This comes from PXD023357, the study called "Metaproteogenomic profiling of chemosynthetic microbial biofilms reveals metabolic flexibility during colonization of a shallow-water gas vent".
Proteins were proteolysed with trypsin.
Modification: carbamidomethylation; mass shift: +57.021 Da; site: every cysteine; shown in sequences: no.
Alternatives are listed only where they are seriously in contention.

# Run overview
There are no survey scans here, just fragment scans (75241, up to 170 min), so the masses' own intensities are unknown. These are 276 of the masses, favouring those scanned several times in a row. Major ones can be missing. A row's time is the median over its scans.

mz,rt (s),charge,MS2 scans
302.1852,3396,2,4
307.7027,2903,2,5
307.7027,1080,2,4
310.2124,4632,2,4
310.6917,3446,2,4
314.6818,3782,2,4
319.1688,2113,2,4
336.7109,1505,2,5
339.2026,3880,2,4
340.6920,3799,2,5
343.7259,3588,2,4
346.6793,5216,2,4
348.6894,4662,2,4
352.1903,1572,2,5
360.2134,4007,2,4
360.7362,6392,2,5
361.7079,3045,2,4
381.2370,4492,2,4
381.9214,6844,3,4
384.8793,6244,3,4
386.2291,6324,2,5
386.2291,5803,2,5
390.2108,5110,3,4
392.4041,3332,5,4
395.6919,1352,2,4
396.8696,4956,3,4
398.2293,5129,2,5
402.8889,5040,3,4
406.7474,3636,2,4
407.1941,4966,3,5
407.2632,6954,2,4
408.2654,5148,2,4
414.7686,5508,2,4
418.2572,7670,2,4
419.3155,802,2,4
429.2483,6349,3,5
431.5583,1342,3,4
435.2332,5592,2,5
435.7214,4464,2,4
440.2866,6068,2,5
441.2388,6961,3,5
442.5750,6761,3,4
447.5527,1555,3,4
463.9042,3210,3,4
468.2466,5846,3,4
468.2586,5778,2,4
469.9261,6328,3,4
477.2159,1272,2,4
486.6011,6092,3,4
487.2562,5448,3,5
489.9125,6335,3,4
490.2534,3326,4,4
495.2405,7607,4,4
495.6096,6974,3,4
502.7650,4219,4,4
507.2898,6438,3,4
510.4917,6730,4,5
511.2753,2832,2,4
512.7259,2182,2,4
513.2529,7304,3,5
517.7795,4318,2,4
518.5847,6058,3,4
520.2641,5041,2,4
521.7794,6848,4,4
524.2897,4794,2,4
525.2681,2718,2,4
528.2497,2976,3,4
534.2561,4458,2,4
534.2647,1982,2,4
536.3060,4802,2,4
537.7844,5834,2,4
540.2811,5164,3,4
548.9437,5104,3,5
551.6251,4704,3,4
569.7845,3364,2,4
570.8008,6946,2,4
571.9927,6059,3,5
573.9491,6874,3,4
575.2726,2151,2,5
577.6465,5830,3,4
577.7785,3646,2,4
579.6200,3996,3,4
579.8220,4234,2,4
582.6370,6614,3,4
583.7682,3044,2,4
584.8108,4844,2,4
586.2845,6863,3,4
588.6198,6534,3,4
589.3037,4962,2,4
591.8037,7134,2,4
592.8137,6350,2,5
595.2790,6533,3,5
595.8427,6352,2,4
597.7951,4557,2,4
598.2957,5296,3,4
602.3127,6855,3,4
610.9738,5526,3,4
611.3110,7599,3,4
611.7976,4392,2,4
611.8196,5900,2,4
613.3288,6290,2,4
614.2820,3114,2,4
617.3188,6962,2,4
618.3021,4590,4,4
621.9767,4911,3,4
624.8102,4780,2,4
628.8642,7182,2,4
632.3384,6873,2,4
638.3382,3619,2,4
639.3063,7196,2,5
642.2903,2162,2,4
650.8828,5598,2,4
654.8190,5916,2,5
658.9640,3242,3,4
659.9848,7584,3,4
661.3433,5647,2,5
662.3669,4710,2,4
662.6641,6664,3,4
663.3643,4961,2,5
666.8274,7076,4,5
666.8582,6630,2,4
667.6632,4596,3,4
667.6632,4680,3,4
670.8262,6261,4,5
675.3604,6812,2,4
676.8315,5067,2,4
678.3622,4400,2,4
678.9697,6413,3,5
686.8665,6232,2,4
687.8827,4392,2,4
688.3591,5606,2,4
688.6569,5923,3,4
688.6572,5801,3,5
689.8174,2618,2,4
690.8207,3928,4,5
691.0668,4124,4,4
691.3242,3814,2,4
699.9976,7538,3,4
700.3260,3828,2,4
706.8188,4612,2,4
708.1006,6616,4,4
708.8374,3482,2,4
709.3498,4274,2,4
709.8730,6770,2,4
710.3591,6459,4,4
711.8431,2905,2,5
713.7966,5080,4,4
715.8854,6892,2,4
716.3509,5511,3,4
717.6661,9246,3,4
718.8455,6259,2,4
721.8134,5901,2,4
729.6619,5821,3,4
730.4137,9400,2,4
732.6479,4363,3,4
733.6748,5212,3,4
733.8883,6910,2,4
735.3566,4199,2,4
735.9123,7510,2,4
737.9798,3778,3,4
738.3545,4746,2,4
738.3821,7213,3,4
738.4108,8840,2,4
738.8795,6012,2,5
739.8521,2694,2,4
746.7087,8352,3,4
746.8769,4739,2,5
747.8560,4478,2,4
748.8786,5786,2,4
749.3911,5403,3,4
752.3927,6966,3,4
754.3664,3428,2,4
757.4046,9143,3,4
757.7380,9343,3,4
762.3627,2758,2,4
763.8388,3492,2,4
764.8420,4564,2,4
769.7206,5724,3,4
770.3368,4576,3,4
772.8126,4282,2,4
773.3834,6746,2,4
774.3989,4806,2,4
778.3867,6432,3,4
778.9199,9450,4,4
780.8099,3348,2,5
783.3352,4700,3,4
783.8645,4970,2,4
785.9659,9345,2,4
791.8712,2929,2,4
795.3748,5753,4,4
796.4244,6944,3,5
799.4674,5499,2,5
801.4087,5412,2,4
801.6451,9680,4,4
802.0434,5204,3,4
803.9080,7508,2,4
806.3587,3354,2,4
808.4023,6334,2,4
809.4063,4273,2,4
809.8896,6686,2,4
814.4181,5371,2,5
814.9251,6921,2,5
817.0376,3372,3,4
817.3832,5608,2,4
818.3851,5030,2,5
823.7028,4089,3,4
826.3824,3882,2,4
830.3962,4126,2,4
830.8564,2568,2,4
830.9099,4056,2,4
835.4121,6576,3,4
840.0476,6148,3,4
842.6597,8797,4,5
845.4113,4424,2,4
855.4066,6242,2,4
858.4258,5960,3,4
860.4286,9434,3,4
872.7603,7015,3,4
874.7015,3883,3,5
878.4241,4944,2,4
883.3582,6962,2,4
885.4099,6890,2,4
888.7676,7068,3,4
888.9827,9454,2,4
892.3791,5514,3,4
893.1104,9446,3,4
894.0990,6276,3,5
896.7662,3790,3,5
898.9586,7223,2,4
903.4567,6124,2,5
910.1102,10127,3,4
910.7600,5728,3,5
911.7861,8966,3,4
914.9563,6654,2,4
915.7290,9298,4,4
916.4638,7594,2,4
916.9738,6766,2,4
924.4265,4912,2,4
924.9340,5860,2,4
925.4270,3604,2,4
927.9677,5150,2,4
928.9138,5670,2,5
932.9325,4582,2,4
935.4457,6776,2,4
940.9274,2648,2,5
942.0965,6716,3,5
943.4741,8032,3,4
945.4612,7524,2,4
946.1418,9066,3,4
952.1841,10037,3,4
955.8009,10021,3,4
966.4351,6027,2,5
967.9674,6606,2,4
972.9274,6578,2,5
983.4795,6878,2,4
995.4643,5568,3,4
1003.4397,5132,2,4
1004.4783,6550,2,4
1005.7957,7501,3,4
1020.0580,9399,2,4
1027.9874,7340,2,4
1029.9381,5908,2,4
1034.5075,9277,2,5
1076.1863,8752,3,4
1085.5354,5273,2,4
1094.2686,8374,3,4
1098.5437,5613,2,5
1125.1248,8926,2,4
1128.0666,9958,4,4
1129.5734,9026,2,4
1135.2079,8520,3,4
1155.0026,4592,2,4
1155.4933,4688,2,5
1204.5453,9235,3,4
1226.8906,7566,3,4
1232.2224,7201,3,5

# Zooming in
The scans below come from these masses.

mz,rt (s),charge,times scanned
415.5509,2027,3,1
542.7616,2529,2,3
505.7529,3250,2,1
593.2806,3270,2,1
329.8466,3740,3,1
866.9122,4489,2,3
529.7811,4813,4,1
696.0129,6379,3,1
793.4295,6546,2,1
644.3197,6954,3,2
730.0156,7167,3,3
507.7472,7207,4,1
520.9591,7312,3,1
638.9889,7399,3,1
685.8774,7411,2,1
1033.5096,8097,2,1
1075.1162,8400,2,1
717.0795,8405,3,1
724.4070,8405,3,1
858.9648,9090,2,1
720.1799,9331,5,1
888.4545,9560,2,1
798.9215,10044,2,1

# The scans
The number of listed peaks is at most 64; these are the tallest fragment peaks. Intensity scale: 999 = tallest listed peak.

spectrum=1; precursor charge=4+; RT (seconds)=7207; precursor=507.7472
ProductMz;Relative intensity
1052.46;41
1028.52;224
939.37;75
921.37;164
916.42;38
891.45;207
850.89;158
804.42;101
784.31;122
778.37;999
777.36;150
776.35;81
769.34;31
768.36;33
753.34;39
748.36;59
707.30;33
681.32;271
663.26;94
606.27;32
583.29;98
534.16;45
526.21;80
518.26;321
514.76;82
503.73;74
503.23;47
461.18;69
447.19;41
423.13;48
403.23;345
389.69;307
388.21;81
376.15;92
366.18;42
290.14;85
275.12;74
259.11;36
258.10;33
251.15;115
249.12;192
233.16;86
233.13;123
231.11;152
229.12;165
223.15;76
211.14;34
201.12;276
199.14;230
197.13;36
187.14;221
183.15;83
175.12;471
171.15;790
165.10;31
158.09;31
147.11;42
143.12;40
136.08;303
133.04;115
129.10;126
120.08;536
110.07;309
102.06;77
Matches:
#1 VVEFCDLHHLPYDLDR (99%)
Assignments: 778.37 -> y6, 171.15 -> a2, 120.08 -> imm(F), 175.12 -> y1, 403.23 -> y3, 518.26 -> y4, 110.07 -> imm(H), 389.69 -> y6^2, 136.08 -> imm(Y), 201.12 -> internal-VE-28, 681.32 -> y5, 199.14 -> b2, 1028.52 -> y8, 891.45 -> y7, 229.12 -> internal-VE, 850.89 -> y13^2, 777.36 -> y12^2, 133.04 -> imm(C(cam)), 251.15 -> internal-LH, 583.29 -> y9^2, 376.15 -> internal-PYD, 290.14 -> y2, 183.15 -> internal-LP-28, 514.76 -> y8^2, 388.21 -> internal-LHH, 526.21 -> internal-CDLH, 102.06 -> imm(E), 223.15 -> internal-LH-28, 275.12 -> internal-HH, 423.13 -> internal-FCD, 503.23 -> internal-DLHH, 366.18 -> internal-DLH, 211.14 -> internal-LP, 768.36 -> y12-18^2, 158.09 -> y1-17

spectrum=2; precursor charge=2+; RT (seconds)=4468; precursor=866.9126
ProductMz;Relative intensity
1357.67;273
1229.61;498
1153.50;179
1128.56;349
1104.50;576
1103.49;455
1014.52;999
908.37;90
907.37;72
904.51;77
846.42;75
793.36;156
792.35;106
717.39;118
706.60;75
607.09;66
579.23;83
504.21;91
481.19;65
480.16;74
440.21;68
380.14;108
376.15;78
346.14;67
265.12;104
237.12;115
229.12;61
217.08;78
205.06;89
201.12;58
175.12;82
Matches:
#1 DLM[Oxidation]GATNPAEAEAGTIR (99%)
Assignments: 1014.52 -> y10, 1229.61 -> y12, 1128.56 -> y11, 1357.67 -> y14, 717.39 -> y7, 504.21 -> b5, 205.06 -> internal-M[Oxidation]G, 175.12 -> y1, 376.15 -> b3, 846.42 -> y8, 440.21 -> b5-64, 229.12 -> b2, 201.12 -> a2

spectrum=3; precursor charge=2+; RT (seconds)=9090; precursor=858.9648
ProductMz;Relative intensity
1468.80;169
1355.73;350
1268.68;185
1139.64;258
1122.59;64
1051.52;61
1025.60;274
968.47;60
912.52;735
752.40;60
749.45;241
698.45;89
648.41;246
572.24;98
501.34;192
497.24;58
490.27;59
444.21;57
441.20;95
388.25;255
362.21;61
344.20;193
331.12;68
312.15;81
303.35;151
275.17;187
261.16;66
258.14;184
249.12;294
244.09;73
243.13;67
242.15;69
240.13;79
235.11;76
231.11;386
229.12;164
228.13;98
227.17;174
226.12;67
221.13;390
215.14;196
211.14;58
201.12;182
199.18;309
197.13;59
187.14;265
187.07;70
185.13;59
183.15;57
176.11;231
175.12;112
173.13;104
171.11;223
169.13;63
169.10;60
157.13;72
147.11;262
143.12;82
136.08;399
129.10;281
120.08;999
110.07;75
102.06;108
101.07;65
Matches:
#1 FTLSENIYTFLLQK (99%)
Assignments: 120.08 -> imm(F), 912.52 -> y7, 136.08 -> imm(Y), 221.13 -> a2, 231.11 -> b2-18, 1355.73 -> y11, 199.18 -> internal-LL-28, 249.12 -> b2, 129.10 -> y1-18, 1025.60 -> y8, 187.14 -> internal-TL-28, 147.11 -> y1, 1139.64 -> y9, 388.25 -> y3, 648.41 -> y5, 749.45 -> y6, 215.14 -> internal-TL, 344.20 -> b3-18, 501.34 -> y4, 275.17 -> y2, 1268.68 -> y10, 258.14 -> y2-17, 201.12 -> internal-LS, 227.17 -> internal-LL, 1468.80 -> y12, 102.06 -> imm(E), 173.13 -> internal-LS-28, 228.13 -> internal-NI, 244.09 -> internal-EN, 242.15 -> internal-LQ, 331.12 -> internal-SEN, 261.16 -> internal-FL, 101.07 -> imm(Q), 362.21 -> b3, 968.47 -> b8, 197.13 -> internal-TL-18, 444.21 -> internal-LSEN

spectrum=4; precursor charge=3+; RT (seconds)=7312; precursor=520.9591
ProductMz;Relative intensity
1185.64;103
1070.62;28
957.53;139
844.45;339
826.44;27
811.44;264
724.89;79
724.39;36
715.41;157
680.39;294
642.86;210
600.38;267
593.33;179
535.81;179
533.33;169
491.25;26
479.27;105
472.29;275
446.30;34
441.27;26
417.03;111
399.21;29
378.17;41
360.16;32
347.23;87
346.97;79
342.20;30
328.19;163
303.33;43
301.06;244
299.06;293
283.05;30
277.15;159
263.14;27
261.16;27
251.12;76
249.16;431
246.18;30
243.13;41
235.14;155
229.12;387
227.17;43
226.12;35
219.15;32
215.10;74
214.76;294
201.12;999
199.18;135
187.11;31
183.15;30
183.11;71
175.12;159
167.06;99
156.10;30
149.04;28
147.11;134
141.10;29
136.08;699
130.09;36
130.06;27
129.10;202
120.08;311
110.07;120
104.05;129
Matches:
#1 LYVDILEDKPSIR (99%)
Assignments: 136.08 -> imm(Y), 249.16 -> a2, 844.45 -> y7, 472.29 -> y4, 600.38 -> y5, 642.86 -> y11^2, 535.81 -> y9^2, 593.33 -> y10^2, 328.19 -> internal-VDI, 175.12 -> y1, 277.15 -> b2, 715.41 -> y6, 957.53 -> y8, 479.27 -> y8^2, 1185.64 -> y10, 378.17 -> internal-YVD, 724.39 -> y12^2, 342.20 -> internal-DIL, 1070.62 -> y9, 826.44 -> y7-18, 491.25 -> b4, 441.27 -> internal-VDIL

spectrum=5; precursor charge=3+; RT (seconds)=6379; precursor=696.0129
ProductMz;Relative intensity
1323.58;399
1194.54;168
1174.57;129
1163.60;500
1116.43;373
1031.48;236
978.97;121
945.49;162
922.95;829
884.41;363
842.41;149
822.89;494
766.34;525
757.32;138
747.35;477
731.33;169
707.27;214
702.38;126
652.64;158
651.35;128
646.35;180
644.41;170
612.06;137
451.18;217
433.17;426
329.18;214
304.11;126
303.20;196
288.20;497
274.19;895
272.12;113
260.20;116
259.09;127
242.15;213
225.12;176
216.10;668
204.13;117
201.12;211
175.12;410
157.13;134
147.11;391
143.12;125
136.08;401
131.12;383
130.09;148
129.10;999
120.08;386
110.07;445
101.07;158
Matches:
#1 IQSIIAHEYFHNWTGNR (99%)
Assignments: 922.95 -> y15^2, 766.34 -> y12^2, 822.89 -> y13^2, 747.35 -> y6, 110.07 -> imm(H), 175.12 -> y1, 136.08 -> imm(Y), 1323.58 -> y10, 120.08 -> imm(F), 884.41 -> y7, 1031.48 -> y8, 329.18 -> b3, 242.15 -> b2, 225.12 -> b2-17, 1194.54 -> y9, 101.07 -> imm(Q)

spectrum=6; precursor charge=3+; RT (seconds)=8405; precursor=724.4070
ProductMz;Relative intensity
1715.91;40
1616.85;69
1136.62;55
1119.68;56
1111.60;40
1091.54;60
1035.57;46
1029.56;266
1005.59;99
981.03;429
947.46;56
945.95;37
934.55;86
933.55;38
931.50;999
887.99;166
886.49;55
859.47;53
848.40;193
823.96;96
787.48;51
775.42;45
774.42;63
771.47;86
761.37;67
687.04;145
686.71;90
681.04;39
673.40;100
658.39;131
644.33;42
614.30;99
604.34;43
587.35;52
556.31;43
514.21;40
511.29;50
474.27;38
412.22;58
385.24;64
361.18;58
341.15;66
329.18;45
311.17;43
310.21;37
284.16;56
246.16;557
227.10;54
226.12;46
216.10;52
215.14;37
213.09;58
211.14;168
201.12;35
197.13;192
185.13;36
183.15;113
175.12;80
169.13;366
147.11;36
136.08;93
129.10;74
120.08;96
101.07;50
Matches: unidentified

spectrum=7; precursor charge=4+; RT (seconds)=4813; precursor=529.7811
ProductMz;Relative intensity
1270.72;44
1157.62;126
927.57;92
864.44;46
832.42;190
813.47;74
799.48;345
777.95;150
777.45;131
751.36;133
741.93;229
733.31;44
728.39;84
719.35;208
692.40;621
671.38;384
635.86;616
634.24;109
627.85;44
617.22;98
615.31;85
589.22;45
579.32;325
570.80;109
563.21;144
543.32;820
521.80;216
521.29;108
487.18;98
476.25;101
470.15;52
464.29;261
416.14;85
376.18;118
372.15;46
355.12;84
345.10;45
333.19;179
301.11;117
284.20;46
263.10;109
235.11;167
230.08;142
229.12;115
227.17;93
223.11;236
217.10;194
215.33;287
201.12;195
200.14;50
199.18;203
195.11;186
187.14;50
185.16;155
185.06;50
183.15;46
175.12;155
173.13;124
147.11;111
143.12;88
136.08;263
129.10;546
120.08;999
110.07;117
Matches:
#1 FDDNAAVIIDDKKQPIGTR (99%)
Assignments: 120.08 -> imm(F), 543.32 -> y5, 692.40 -> y12^2, 635.86 -> y11^2, 671.38 -> y6, 799.48 -> y7, 579.32 -> y10^2, 464.29 -> y8^2, 741.93 -> y13^2, 521.80 -> y9^2, 199.18 -> internal-II-28, 201.12 -> internal-ID-28, 333.19 -> y3, 235.11 -> a2, 175.12 -> y1, 777.95 -> y14^2 13C, 563.21 -> b5, 230.08 -> internal-DN, 777.45 -> y14^2, 1157.62 -> y10, 301.11 -> internal-DNA, 229.12 -> internal-ID, 634.24 -> b6, 263.10 -> b2, 570.80 -> y10-17^2, 617.22 -> b6-17, 227.17 -> internal-II, 927.57 -> y8, 416.14 -> internal-DDNA, 284.20 -> internal-AVI, 372.15 -> internal-DNAA, 345.10 -> internal-DDN, 1270.72 -> y11, 733.31 -> b7

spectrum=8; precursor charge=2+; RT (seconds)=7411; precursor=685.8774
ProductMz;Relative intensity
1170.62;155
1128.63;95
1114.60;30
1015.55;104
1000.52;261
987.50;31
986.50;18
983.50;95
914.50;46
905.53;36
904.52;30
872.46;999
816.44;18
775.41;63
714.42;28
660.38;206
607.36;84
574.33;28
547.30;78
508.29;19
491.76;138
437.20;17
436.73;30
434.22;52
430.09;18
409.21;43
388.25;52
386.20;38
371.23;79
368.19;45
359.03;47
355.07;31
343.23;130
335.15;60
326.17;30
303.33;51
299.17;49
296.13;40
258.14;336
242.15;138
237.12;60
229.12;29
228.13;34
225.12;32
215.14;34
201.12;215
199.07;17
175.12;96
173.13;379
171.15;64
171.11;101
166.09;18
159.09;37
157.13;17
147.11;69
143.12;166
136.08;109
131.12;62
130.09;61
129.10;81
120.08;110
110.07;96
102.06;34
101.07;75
Matches:
#1 SIGLQPDILVCR (99%)
Assignments: 872.46 -> y7, 173.13 -> a2, 258.14 -> b3, 1000.52 -> y8, 201.12 -> b2, 660.38 -> y5, 143.12 -> internal-IG-28, 1170.62 -> y10, 242.15 -> internal-LQ, 491.76 -> y8-18^2, 343.23 -> a4, 171.11 -> internal-IG, 175.12 -> y1, 983.50 -> y8-17, 371.23 -> b4, 547.30 -> y4, 101.07 -> imm(Q), 775.41 -> y6, 335.15 -> y2, 434.22 -> y3, 299.17 -> internal-GLQ, 326.17 -> internal-PDI, 436.73 -> y7^2, 229.12 -> internal-DI

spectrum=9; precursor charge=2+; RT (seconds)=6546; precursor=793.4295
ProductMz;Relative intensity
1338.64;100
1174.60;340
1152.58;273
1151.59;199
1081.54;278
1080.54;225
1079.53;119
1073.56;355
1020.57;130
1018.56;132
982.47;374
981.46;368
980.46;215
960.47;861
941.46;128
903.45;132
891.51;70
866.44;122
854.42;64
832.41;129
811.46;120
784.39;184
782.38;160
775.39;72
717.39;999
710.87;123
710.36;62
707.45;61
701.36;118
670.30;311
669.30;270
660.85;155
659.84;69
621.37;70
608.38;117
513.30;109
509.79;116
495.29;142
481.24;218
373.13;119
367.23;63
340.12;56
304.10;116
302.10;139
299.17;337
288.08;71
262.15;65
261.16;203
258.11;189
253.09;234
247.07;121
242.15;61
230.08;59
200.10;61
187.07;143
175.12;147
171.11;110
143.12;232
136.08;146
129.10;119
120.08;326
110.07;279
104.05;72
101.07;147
Matches:
#1 GLQLTIGADPTGTVSR (99%)
Assignments: 717.39 -> y7, 960.47 -> y10, 1073.56 -> y11, 1174.60 -> y12, 299.17 -> b3, 143.12 -> a2, 101.07 -> imm(Q), 175.12 -> y1, 495.29 -> b5-18, 903.45 -> y9, 832.41 -> y8, 608.38 -> b6-18, 171.11 -> b2, 513.30 -> b5, 262.15 -> y2, 242.15 -> internal-IGA

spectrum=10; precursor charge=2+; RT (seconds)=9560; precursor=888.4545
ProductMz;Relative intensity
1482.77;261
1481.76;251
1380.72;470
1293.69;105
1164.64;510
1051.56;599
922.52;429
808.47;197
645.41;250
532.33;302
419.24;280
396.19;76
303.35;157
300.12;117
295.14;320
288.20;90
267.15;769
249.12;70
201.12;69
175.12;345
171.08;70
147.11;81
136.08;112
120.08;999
Matches:
#1 FFTSELENYLLMLR (99%)
Assignments: 120.08 -> imm(F), 267.15 -> a2, 1051.56 -> y8, 1164.64 -> y9, 1380.72 -> y11, 922.52 -> y7, 175.12 -> y1, 295.14 -> b2, 532.33 -> y4, 419.24 -> y3, 1482.77 -> y12 13C, 1481.76 -> y12, 645.41 -> y5, 808.47 -> y6, 136.08 -> imm(Y), 1293.69 -> y10, 288.20 -> y2, 396.19 -> b3, 249.12 -> internal-FT

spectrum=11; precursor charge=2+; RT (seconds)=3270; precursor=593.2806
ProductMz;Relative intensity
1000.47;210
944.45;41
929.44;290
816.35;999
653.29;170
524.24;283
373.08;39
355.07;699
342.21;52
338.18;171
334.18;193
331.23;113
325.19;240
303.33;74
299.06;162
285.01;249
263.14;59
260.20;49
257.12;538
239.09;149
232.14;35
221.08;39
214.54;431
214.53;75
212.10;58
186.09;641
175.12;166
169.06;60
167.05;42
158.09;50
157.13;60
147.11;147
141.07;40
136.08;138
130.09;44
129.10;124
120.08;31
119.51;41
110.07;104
Matches:
#1 ANAIYEGEYR (99%)
Assignments: 816.35 -> y6, 186.09 -> b2, 257.12 -> b3, 929.44 -> y7, 524.24 -> y4, 1000.47 -> y8, 338.18 -> y2, 653.29 -> y5, 175.12 -> y1, 136.08 -> imm(Y), 169.06 -> b2-17, 158.09 -> a2

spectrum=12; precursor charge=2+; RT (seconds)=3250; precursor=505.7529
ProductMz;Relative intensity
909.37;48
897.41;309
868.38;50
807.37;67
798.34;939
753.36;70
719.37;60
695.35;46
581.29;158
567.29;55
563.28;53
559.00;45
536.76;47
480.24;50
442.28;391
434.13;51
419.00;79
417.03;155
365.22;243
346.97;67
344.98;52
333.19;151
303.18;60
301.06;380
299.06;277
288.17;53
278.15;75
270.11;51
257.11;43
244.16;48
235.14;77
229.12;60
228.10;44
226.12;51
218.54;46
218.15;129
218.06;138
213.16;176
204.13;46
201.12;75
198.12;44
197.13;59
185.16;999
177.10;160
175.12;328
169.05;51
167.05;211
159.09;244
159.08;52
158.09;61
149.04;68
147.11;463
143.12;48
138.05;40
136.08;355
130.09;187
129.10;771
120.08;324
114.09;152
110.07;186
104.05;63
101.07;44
Matches:
#1 IVGCTDFAK (99%)
Assignments: 185.16 -> a2, 798.34 -> y7, 129.10 -> y1-18, 147.11 -> y1, 120.08 -> imm(F), 897.41 -> y8, 365.22 -> y3, 130.09 -> y1-17, 213.16 -> b2, 581.29 -> y5, 218.06 -> internal-GC, 218.15 -> y2, 201.12 -> y2-17, 563.28 -> y5-18, 434.13 -> internal-GCTD, 480.24 -> y4

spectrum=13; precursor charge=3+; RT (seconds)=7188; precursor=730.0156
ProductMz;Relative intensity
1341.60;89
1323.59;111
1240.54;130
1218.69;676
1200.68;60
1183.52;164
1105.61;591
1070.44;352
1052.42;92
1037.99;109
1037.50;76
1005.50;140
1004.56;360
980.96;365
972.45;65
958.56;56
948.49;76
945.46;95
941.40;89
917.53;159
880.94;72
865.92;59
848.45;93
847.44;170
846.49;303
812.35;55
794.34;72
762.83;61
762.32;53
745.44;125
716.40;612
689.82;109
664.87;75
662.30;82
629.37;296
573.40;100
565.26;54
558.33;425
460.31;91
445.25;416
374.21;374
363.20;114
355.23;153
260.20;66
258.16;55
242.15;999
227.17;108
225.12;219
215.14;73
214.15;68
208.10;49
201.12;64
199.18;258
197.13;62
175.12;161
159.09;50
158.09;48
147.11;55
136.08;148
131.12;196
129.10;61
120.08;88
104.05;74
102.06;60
Matches:
#1 EYYRAEEELGTMSAIAGAAR (99%)
Assignments: 242.15 -> internal-IAG, 716.40 -> y8, 558.33 -> y6, 445.25 -> y5, 374.21 -> y4, 1070.44 -> b8, 629.37 -> y7, 847.44 -> y9, 1183.52 -> b9, 175.12 -> y1, 136.08 -> imm(Y), 1005.50 -> y11, 1240.54 -> b10, 1323.59 -> b11-18, 1052.42 -> b8-18, 941.40 -> b7, 1341.60 -> b11, 662.30 -> b11-18^2, 948.49 -> y10, 104.05 -> imm(M), 794.34 -> b6-18, 102.06 -> a1, 812.35 -> b6, 158.09 -> y1-17

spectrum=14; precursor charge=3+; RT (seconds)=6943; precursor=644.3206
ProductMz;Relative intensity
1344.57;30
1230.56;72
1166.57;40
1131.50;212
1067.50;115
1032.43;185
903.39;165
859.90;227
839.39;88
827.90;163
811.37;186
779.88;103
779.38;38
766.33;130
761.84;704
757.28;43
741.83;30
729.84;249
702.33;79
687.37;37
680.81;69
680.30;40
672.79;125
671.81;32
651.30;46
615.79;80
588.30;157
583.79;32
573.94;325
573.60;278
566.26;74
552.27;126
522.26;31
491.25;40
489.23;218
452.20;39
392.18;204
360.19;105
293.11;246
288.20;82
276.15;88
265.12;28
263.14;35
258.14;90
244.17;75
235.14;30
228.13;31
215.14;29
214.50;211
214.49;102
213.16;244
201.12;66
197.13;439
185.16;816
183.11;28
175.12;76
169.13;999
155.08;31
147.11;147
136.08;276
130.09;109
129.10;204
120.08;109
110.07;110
Matches:
#1 LVPVYEVVEHDEM[Oxidation]VEK (99%)
Assignments: 169.13 -> internal-VP-28, 185.16 -> a2, 761.84 -> y12^2, 197.13 -> internal-VP, 573.94 -> y14^3 13C, 573.60 -> y14^3, 136.08 -> imm(Y), 729.84 -> y12-64^2, 293.11 -> internal-YE, 213.16 -> b2, 859.90 -> y14^2, 489.23 -> internal-PVYE, 1131.50 -> y9, 392.18 -> internal-VYE, 129.10 -> y1-18, 811.37 -> y13^2, 1032.43 -> y8, 903.39 -> y7, 827.90 -> y14-64^2, 588.30 -> internal-PVYEV, 147.11 -> y1, 766.33 -> y6, 1067.50 -> y9-64, 110.07 -> imm(H), 130.09 -> y1-17, 360.19 -> internal-PVY, 258.14 -> y2-18, 839.39 -> y7-64, 276.15 -> y2, 615.79 -> y10^2, 702.33 -> y6-64, 566.26 -> y9^2, 1230.56 -> y10, 651.30 -> y5, 680.30 -> y11^2, 1166.57 -> y10-64, 491.25 -> internal-VYEV, 452.20 -> y7^2, 779.38 -> y13-64^2, 687.37 -> internal-PVYEVV, 263.14 -> internal-VY, 583.79 -> y10-64^2, 522.26 -> y4, 235.14 -> internal-VY-28, 265.12 -> internal-YE-28

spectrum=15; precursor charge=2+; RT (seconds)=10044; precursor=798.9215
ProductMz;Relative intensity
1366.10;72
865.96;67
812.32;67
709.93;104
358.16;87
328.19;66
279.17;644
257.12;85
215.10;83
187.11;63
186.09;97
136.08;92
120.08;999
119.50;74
Matches:
#1 ANAYVNTILDEIFI via the M+1 peak (60%)
Assignments: 120.08 -> imm(F), 279.17 -> y2, 186.09 -> b2, 136.08 -> imm(Y), 358.16 -> internal-LDE, 257.12 -> b3

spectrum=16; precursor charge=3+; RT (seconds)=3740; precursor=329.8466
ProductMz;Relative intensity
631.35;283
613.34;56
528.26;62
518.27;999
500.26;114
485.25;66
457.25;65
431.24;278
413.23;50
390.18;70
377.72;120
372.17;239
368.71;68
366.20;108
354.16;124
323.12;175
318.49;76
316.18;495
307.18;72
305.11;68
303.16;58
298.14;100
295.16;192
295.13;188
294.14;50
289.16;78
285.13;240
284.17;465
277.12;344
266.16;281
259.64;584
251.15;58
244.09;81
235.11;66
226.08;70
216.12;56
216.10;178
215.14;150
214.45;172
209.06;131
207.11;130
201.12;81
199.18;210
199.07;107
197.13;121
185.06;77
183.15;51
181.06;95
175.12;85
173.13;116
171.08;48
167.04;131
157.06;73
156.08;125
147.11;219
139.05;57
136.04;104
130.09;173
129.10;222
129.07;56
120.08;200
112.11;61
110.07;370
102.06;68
Matches:
#1 NEILSFHK (99%)
Assignments: 518.27 -> y4, 259.64 -> y4^2, 316.18 -> y5^2, 284.17 -> y2, 110.07 -> imm(H), 631.35 -> y5, 266.16 -> y2-18, 431.24 -> y3, 285.13 -> internal-FH, 372.17 -> internal-SFH, 129.10 -> y1-18, 147.11 -> y1, 120.08 -> imm(F), 216.10 -> a2, 130.09 -> y1-17, 207.11 -> internal-SF-28, 354.16 -> internal-SFH-18, 173.13 -> internal-LS-28, 500.26 -> y4-18, 244.09 -> b2, 201.12 -> internal-LS, 307.18 -> y5-18^2, 226.08 -> b2-18, 102.06 -> imm(E), 485.25 -> internal-LSFH, 235.11 -> internal-SF, 216.12 -> y3^2, 613.34 -> y5-18, 413.23 -> y3-18

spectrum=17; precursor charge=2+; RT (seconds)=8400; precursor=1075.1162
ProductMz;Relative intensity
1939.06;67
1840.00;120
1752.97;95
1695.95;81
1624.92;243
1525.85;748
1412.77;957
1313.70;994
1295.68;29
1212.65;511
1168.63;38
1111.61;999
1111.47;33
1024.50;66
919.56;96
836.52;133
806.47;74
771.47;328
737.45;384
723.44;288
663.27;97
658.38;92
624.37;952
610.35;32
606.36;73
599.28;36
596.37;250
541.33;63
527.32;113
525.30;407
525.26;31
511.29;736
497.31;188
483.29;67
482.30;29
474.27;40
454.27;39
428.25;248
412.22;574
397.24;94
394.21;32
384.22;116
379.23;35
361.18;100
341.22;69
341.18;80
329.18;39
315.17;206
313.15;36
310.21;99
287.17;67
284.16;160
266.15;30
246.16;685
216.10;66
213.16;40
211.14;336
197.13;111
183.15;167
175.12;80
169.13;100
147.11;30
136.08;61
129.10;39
Matches:
#1 IPVSGAVIVTTPQDIALLDAR (99%)
Assignments: 1111.61 -> y10, 1313.70 -> y12, 1412.77 -> y13, 624.37 -> b7, 1525.85 -> y14, 511.29 -> internal-PVSGAV, 246.16 -> y2, 412.22 -> internal-PVSGA, 1212.65 -> y11, 525.30 -> b6, 737.45 -> b8, 211.14 -> b2, 771.47 -> y7, 596.37 -> a7, 1624.92 -> y15, 315.17 -> internal-VSGA, 497.31 -> a6, 183.15 -> a2, 284.16 -> internal-PVS, 836.52 -> b9, 1840.00 -> y18, 197.13 -> internal-PV, 361.18 -> y3, 169.13 -> internal-PV-28, 310.21 -> b3, 919.56 -> b10-18, 1752.97 -> y17, 397.24 -> b4, 658.38 -> y6, 1695.95 -> y16, 175.12 -> y1, 341.18 -> internal-PVSG, 606.36 -> b7-18, 341.22 -> internal-GAVI, 216.10 -> internal-SGA, 213.16 -> internal-VI, 474.27 -> y4, 454.27 -> b5, 379.23 -> b4-18, 525.26 -> internal-PQDIA, 266.15 -> internal-PVS-18, 1295.68 -> y12-18

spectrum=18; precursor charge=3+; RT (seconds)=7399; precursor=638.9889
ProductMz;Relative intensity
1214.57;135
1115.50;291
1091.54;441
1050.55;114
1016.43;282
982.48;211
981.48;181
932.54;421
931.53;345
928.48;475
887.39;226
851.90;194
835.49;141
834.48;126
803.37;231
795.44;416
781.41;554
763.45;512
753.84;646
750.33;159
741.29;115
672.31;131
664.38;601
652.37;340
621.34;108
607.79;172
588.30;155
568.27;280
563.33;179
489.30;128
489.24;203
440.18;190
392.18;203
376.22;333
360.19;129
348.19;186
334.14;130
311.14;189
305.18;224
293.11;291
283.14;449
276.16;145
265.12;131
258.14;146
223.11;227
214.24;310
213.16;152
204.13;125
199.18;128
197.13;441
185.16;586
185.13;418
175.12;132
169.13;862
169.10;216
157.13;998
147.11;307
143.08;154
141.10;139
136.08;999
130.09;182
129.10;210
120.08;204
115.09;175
Relative to scan 14, the neutral mass is about 16.00 Da lighter. Recurring here: that scan's b2, y1 and y2. Moved by the same mass: that scan's y6 to 750.33, y7 to 887.39, y8 to 1016.43, y9 to 1115.50, y10 to 1214.57.
Matches:
#1 LVPVYEVVEHDEMVEK (99%)
Assignments: 136.08 -> imm(Y), 753.84 -> y12^2, 185.16 -> a2, 147.11 -> y1, 1115.50 -> y9, 1016.43 -> y8, 568.27 -> y14^3, 803.37 -> y13^2, 887.39 -> y7, 129.10 -> y1-18, 392.18 -> internal-VYE, 489.24 -> y4-17, 851.90 -> y14^2, 130.09 -> y1-17, 607.79 -> y10^2, 750.33 -> y6, 588.30 -> internal-PVYEV, 213.16 -> b2, 258.14 -> y2-18, 276.16 -> y2, 1214.57 -> y10, 672.31 -> y11^2, 360.19 -> internal-PVY
Likely also present: AAEVLHMTQPAVTFQIR, charge 3, m/z 638.01; its peaks: 143.08 -> b2, 175.12 -> y1, 563.33 -> y4, 621.34 -> b6, 664.38 -> y5, 763.45 -> y6, 834.48 -> y7, 931.53 -> y8, 981.48 -> b9

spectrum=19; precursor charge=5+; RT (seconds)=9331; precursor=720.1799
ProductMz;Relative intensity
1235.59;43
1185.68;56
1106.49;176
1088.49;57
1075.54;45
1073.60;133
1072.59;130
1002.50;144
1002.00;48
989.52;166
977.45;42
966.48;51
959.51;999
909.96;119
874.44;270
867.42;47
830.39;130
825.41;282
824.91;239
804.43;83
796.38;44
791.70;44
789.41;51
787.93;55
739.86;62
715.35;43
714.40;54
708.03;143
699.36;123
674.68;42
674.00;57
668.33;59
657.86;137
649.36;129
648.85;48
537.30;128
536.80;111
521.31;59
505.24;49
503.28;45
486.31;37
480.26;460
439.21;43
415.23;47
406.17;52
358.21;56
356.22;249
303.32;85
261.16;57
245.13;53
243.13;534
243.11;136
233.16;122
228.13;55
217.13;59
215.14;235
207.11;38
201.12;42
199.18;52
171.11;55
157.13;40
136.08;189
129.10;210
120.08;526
Matches:
#1 ATGLKDEDFEKPFIGVANSFIEIIPGHFFLNK via the M+3 peak (85%)
#2 ATGLKDEDFEKPFIGVAN[Deamidated]SFIEIIPGHFFLNK via the M+2 peak (10%)
Assignments for the leading candidate: 959.51 -> y8, 243.13 -> internal-IE, 120.08 -> imm(F), 480.26 -> y8^2, 825.41 -> b15^2 13C, 874.44 -> b16^2, 356.22 -> internal-IEI, 824.91 -> b15^2, 215.14 -> internal-IE-28, 129.10 -> y1-18, 1106.49 -> b10, 1002.50 -> b19-17^2 13C, 657.86 -> y11^2, 1073.60 -> y9 13C, 1072.59 -> y9, 830.39 -> b8, 649.36 -> y17^3, 537.30 -> y9^2 13C, 699.36 -> internal-PGHFFL, 909.96 -> b17^2, 536.80 -> y9^2, 739.86 -> b13^2, 217.13 -> internal-PF-28, 521.31 -> y4, 261.16 -> y2, 674.00 -> b19^3, 1088.49 -> b10-18, 358.21 -> internal-PFI, 1185.68 -> y10, 787.93 -> y13^2, 228.13 -> internal-LN, 171.11 -> internal-GL, 714.40 -> y12^2, 245.13 -> internal-PF, 1002.00 -> b19-17^2, 648.85 -> y11-18^2, 415.23 -> internal-PFIG, 503.28 -> internal-FIEI, 715.35 -> b7, 439.21 -> internal-PGHF, 977.45 -> b9, 486.31 -> internal-KPFI

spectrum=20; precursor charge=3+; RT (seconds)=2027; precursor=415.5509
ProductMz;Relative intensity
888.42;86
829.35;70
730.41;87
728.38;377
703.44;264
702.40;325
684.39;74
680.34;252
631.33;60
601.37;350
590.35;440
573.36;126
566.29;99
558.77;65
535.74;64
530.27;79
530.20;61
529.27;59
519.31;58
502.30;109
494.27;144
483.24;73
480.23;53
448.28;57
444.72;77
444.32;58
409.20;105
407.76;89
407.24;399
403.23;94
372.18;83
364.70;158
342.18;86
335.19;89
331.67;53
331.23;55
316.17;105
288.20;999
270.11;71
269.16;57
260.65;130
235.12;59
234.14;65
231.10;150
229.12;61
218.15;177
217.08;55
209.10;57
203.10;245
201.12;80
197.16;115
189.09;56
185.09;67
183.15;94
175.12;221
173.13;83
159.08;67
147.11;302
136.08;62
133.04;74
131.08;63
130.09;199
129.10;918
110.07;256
Matches:
#1 KVEAHNYDIR (99%)
Assignments: 288.20 -> y2, 110.07 -> imm(H), 680.34 -> y5, 175.12 -> y1, 409.20 -> y6^2, 566.29 -> y4, 403.23 -> y3, 444.72 -> y7^2, 558.77 -> y9^2, 136.08 -> imm(Y), 530.20 -> internal-HNYD, 331.67 -> b6-17^2

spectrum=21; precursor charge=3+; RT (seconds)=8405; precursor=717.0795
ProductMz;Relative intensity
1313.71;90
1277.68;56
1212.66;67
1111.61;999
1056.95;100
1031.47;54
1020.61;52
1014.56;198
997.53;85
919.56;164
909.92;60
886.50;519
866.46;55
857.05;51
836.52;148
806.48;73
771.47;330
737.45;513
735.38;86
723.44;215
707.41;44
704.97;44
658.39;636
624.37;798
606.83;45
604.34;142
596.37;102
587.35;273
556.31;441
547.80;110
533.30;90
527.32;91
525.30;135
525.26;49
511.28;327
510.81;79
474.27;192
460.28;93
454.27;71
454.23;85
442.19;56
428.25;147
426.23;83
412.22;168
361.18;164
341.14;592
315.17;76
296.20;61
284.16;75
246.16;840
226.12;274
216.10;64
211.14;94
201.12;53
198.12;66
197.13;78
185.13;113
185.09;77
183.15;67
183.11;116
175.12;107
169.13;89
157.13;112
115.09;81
Matches:
#1 VPVSGAIIVTTPQDIALLDAR (85%)
Assignments: 1111.61 -> y10, 246.16 -> y2, 624.37 -> b7, 658.39 -> y6, 341.14 -> internal-PQD, 886.50 -> y8, 737.45 -> b8, 556.31 -> y10^2, 771.47 -> y7, 511.28 -> b6, 226.12 -> internal-PQ, 587.35 -> y5, 1014.56 -> y9, 474.27 -> y4, 412.22 -> internal-PVSGA, 361.18 -> y3, 919.56 -> b10-18, 836.52 -> b9, 525.30 -> internal-PVSGAI, 183.11 -> internal-VT-18, 185.13 -> internal-AI, 157.13 -> internal-AI-28, 547.80 -> y10-17^2, 175.12 -> y1, 596.37 -> a7, 1313.71 -> y12, 169.13 -> a2, 454.23 -> internal-PQDI, 997.53 -> y9-17, 197.13 -> b2, 315.17 -> internal-VSGA, 284.16 -> internal-PVS, 1212.66 -> y11, 198.12 -> internal-PQ-28, 216.10 -> internal-SGA, 296.20 -> b3, 442.19 -> internal-TPQD, 201.12 -> internal-VT, 1020.61 -> b11-18, 525.26 -> internal-PQDIA, 606.83 -> y11^2

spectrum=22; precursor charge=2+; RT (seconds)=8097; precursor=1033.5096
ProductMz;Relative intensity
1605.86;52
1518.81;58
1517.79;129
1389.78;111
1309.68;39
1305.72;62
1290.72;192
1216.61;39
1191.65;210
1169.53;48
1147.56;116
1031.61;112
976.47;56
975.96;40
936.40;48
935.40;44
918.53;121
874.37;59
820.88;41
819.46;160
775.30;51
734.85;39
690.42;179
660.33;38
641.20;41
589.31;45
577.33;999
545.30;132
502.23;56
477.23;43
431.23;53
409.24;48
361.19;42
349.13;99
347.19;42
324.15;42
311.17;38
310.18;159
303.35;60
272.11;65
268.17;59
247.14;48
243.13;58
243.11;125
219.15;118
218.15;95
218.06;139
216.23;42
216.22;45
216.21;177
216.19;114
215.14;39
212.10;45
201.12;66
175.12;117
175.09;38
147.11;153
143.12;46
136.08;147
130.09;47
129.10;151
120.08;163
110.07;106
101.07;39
Matches:
#1 GCNQSEVVCLVEIPAVYK via the M+1 peak (99%)
Assignments: 577.33 -> y5, 1191.65 -> y10, 1290.72 -> y11, 690.42 -> y6, 819.46 -> y7, 310.18 -> y2, 147.11 -> y1, 129.10 -> y1-18, 136.08 -> imm(Y), 218.06 -> b2, 243.11 -> internal-NQ, 918.53 -> y8, 1031.61 -> y9, 1389.78 -> y12, 874.37 -> b8, 268.17 -> internal-PAV, 243.13 -> internal-EI, 1518.81 -> y13, 502.23 -> internal-CLVE, 431.23 -> internal-PAVY, 1605.86 -> y14, 775.30 -> b7, 409.24 -> y3, 130.09 -> y1-17, 101.07 -> imm(Q), 215.14 -> internal-EI-28

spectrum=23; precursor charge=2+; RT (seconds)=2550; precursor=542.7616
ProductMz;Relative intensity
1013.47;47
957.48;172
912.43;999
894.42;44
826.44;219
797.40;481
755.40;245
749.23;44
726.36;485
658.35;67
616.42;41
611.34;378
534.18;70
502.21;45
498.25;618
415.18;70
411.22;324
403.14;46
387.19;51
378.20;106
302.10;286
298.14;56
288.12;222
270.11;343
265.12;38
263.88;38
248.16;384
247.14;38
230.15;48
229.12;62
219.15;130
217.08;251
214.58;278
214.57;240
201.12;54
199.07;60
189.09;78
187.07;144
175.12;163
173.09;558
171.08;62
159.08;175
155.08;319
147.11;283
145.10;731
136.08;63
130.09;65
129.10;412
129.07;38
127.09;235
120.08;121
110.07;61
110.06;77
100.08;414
Matches:
#1 ATDADISYTK (99%)
Assignments: 912.43 -> y8, 145.10 -> a2, 498.25 -> y4, 173.09 -> b2, 726.36 -> y6, 797.40 -> y7, 129.10 -> y1-18, 248.16 -> y2, 611.34 -> y5, 270.11 -> b3-18, 411.22 -> y3, 155.08 -> b2-18, 302.10 -> internal-DAD, 147.11 -> y1, 217.08 -> internal-TD, 288.12 -> b3, 159.08 -> internal-DA-28, 187.07 -> internal-DA, 189.09 -> internal-TD-28, 415.18 -> internal-DADI, 130.09 -> y1-17, 136.08 -> imm(Y), 229.12 -> internal-DI, 199.07 -> internal-TD-18, 201.12 -> internal-IS, 387.19 -> internal-ADIS, 230.15 -> y2-18, 1013.47 -> y9, 403.14 -> internal-TDAD, 894.42 -> y8-18, 265.12 -> internal-YT

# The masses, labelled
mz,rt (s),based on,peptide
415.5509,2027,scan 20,KVEAHNYDIR
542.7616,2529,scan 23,ATDADISYTK
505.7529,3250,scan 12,IVGCTDFAK
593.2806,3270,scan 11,ANAIYEGEYR
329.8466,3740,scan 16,NEILSFHK
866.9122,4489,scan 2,DLM[Oxidation]GATNPAEAEAGTIR
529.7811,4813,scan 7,FDDNAAVIIDDKKQPIGTR
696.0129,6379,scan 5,IQSIIAHEYFHNWTGNR
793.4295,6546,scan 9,GLQLTIGADPTGTVSR
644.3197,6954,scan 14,LVPVYEVVEHDEM[Oxidation]VEK
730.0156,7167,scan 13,EYYRAEEELGTMSAIAGAAR
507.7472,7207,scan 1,VVEFCDLHHLPYDLDR
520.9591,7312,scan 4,LYVDILEDKPSIR
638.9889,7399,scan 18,LVPVYEVVEHDEMVEK
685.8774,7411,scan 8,SIGLQPDILVCR
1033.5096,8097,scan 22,GCNQSEVVCLVEIPAVYK via the M+1 peak
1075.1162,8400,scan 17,IPVSGAVIVTTPQDIALLDAR
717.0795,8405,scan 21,VPVSGAIIVTTPQDIALLDAR
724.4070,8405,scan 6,no label
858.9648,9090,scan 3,FTLSENIYTFLLQK
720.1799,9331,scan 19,ATGLKDEDFEKPFIGVANSFIEIIPGHFFLNK via the M+3 peak
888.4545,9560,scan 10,FFTSELENYLLMLR
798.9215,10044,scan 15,ANAYVNTILDEIFI via the M+1 peak (uncertain)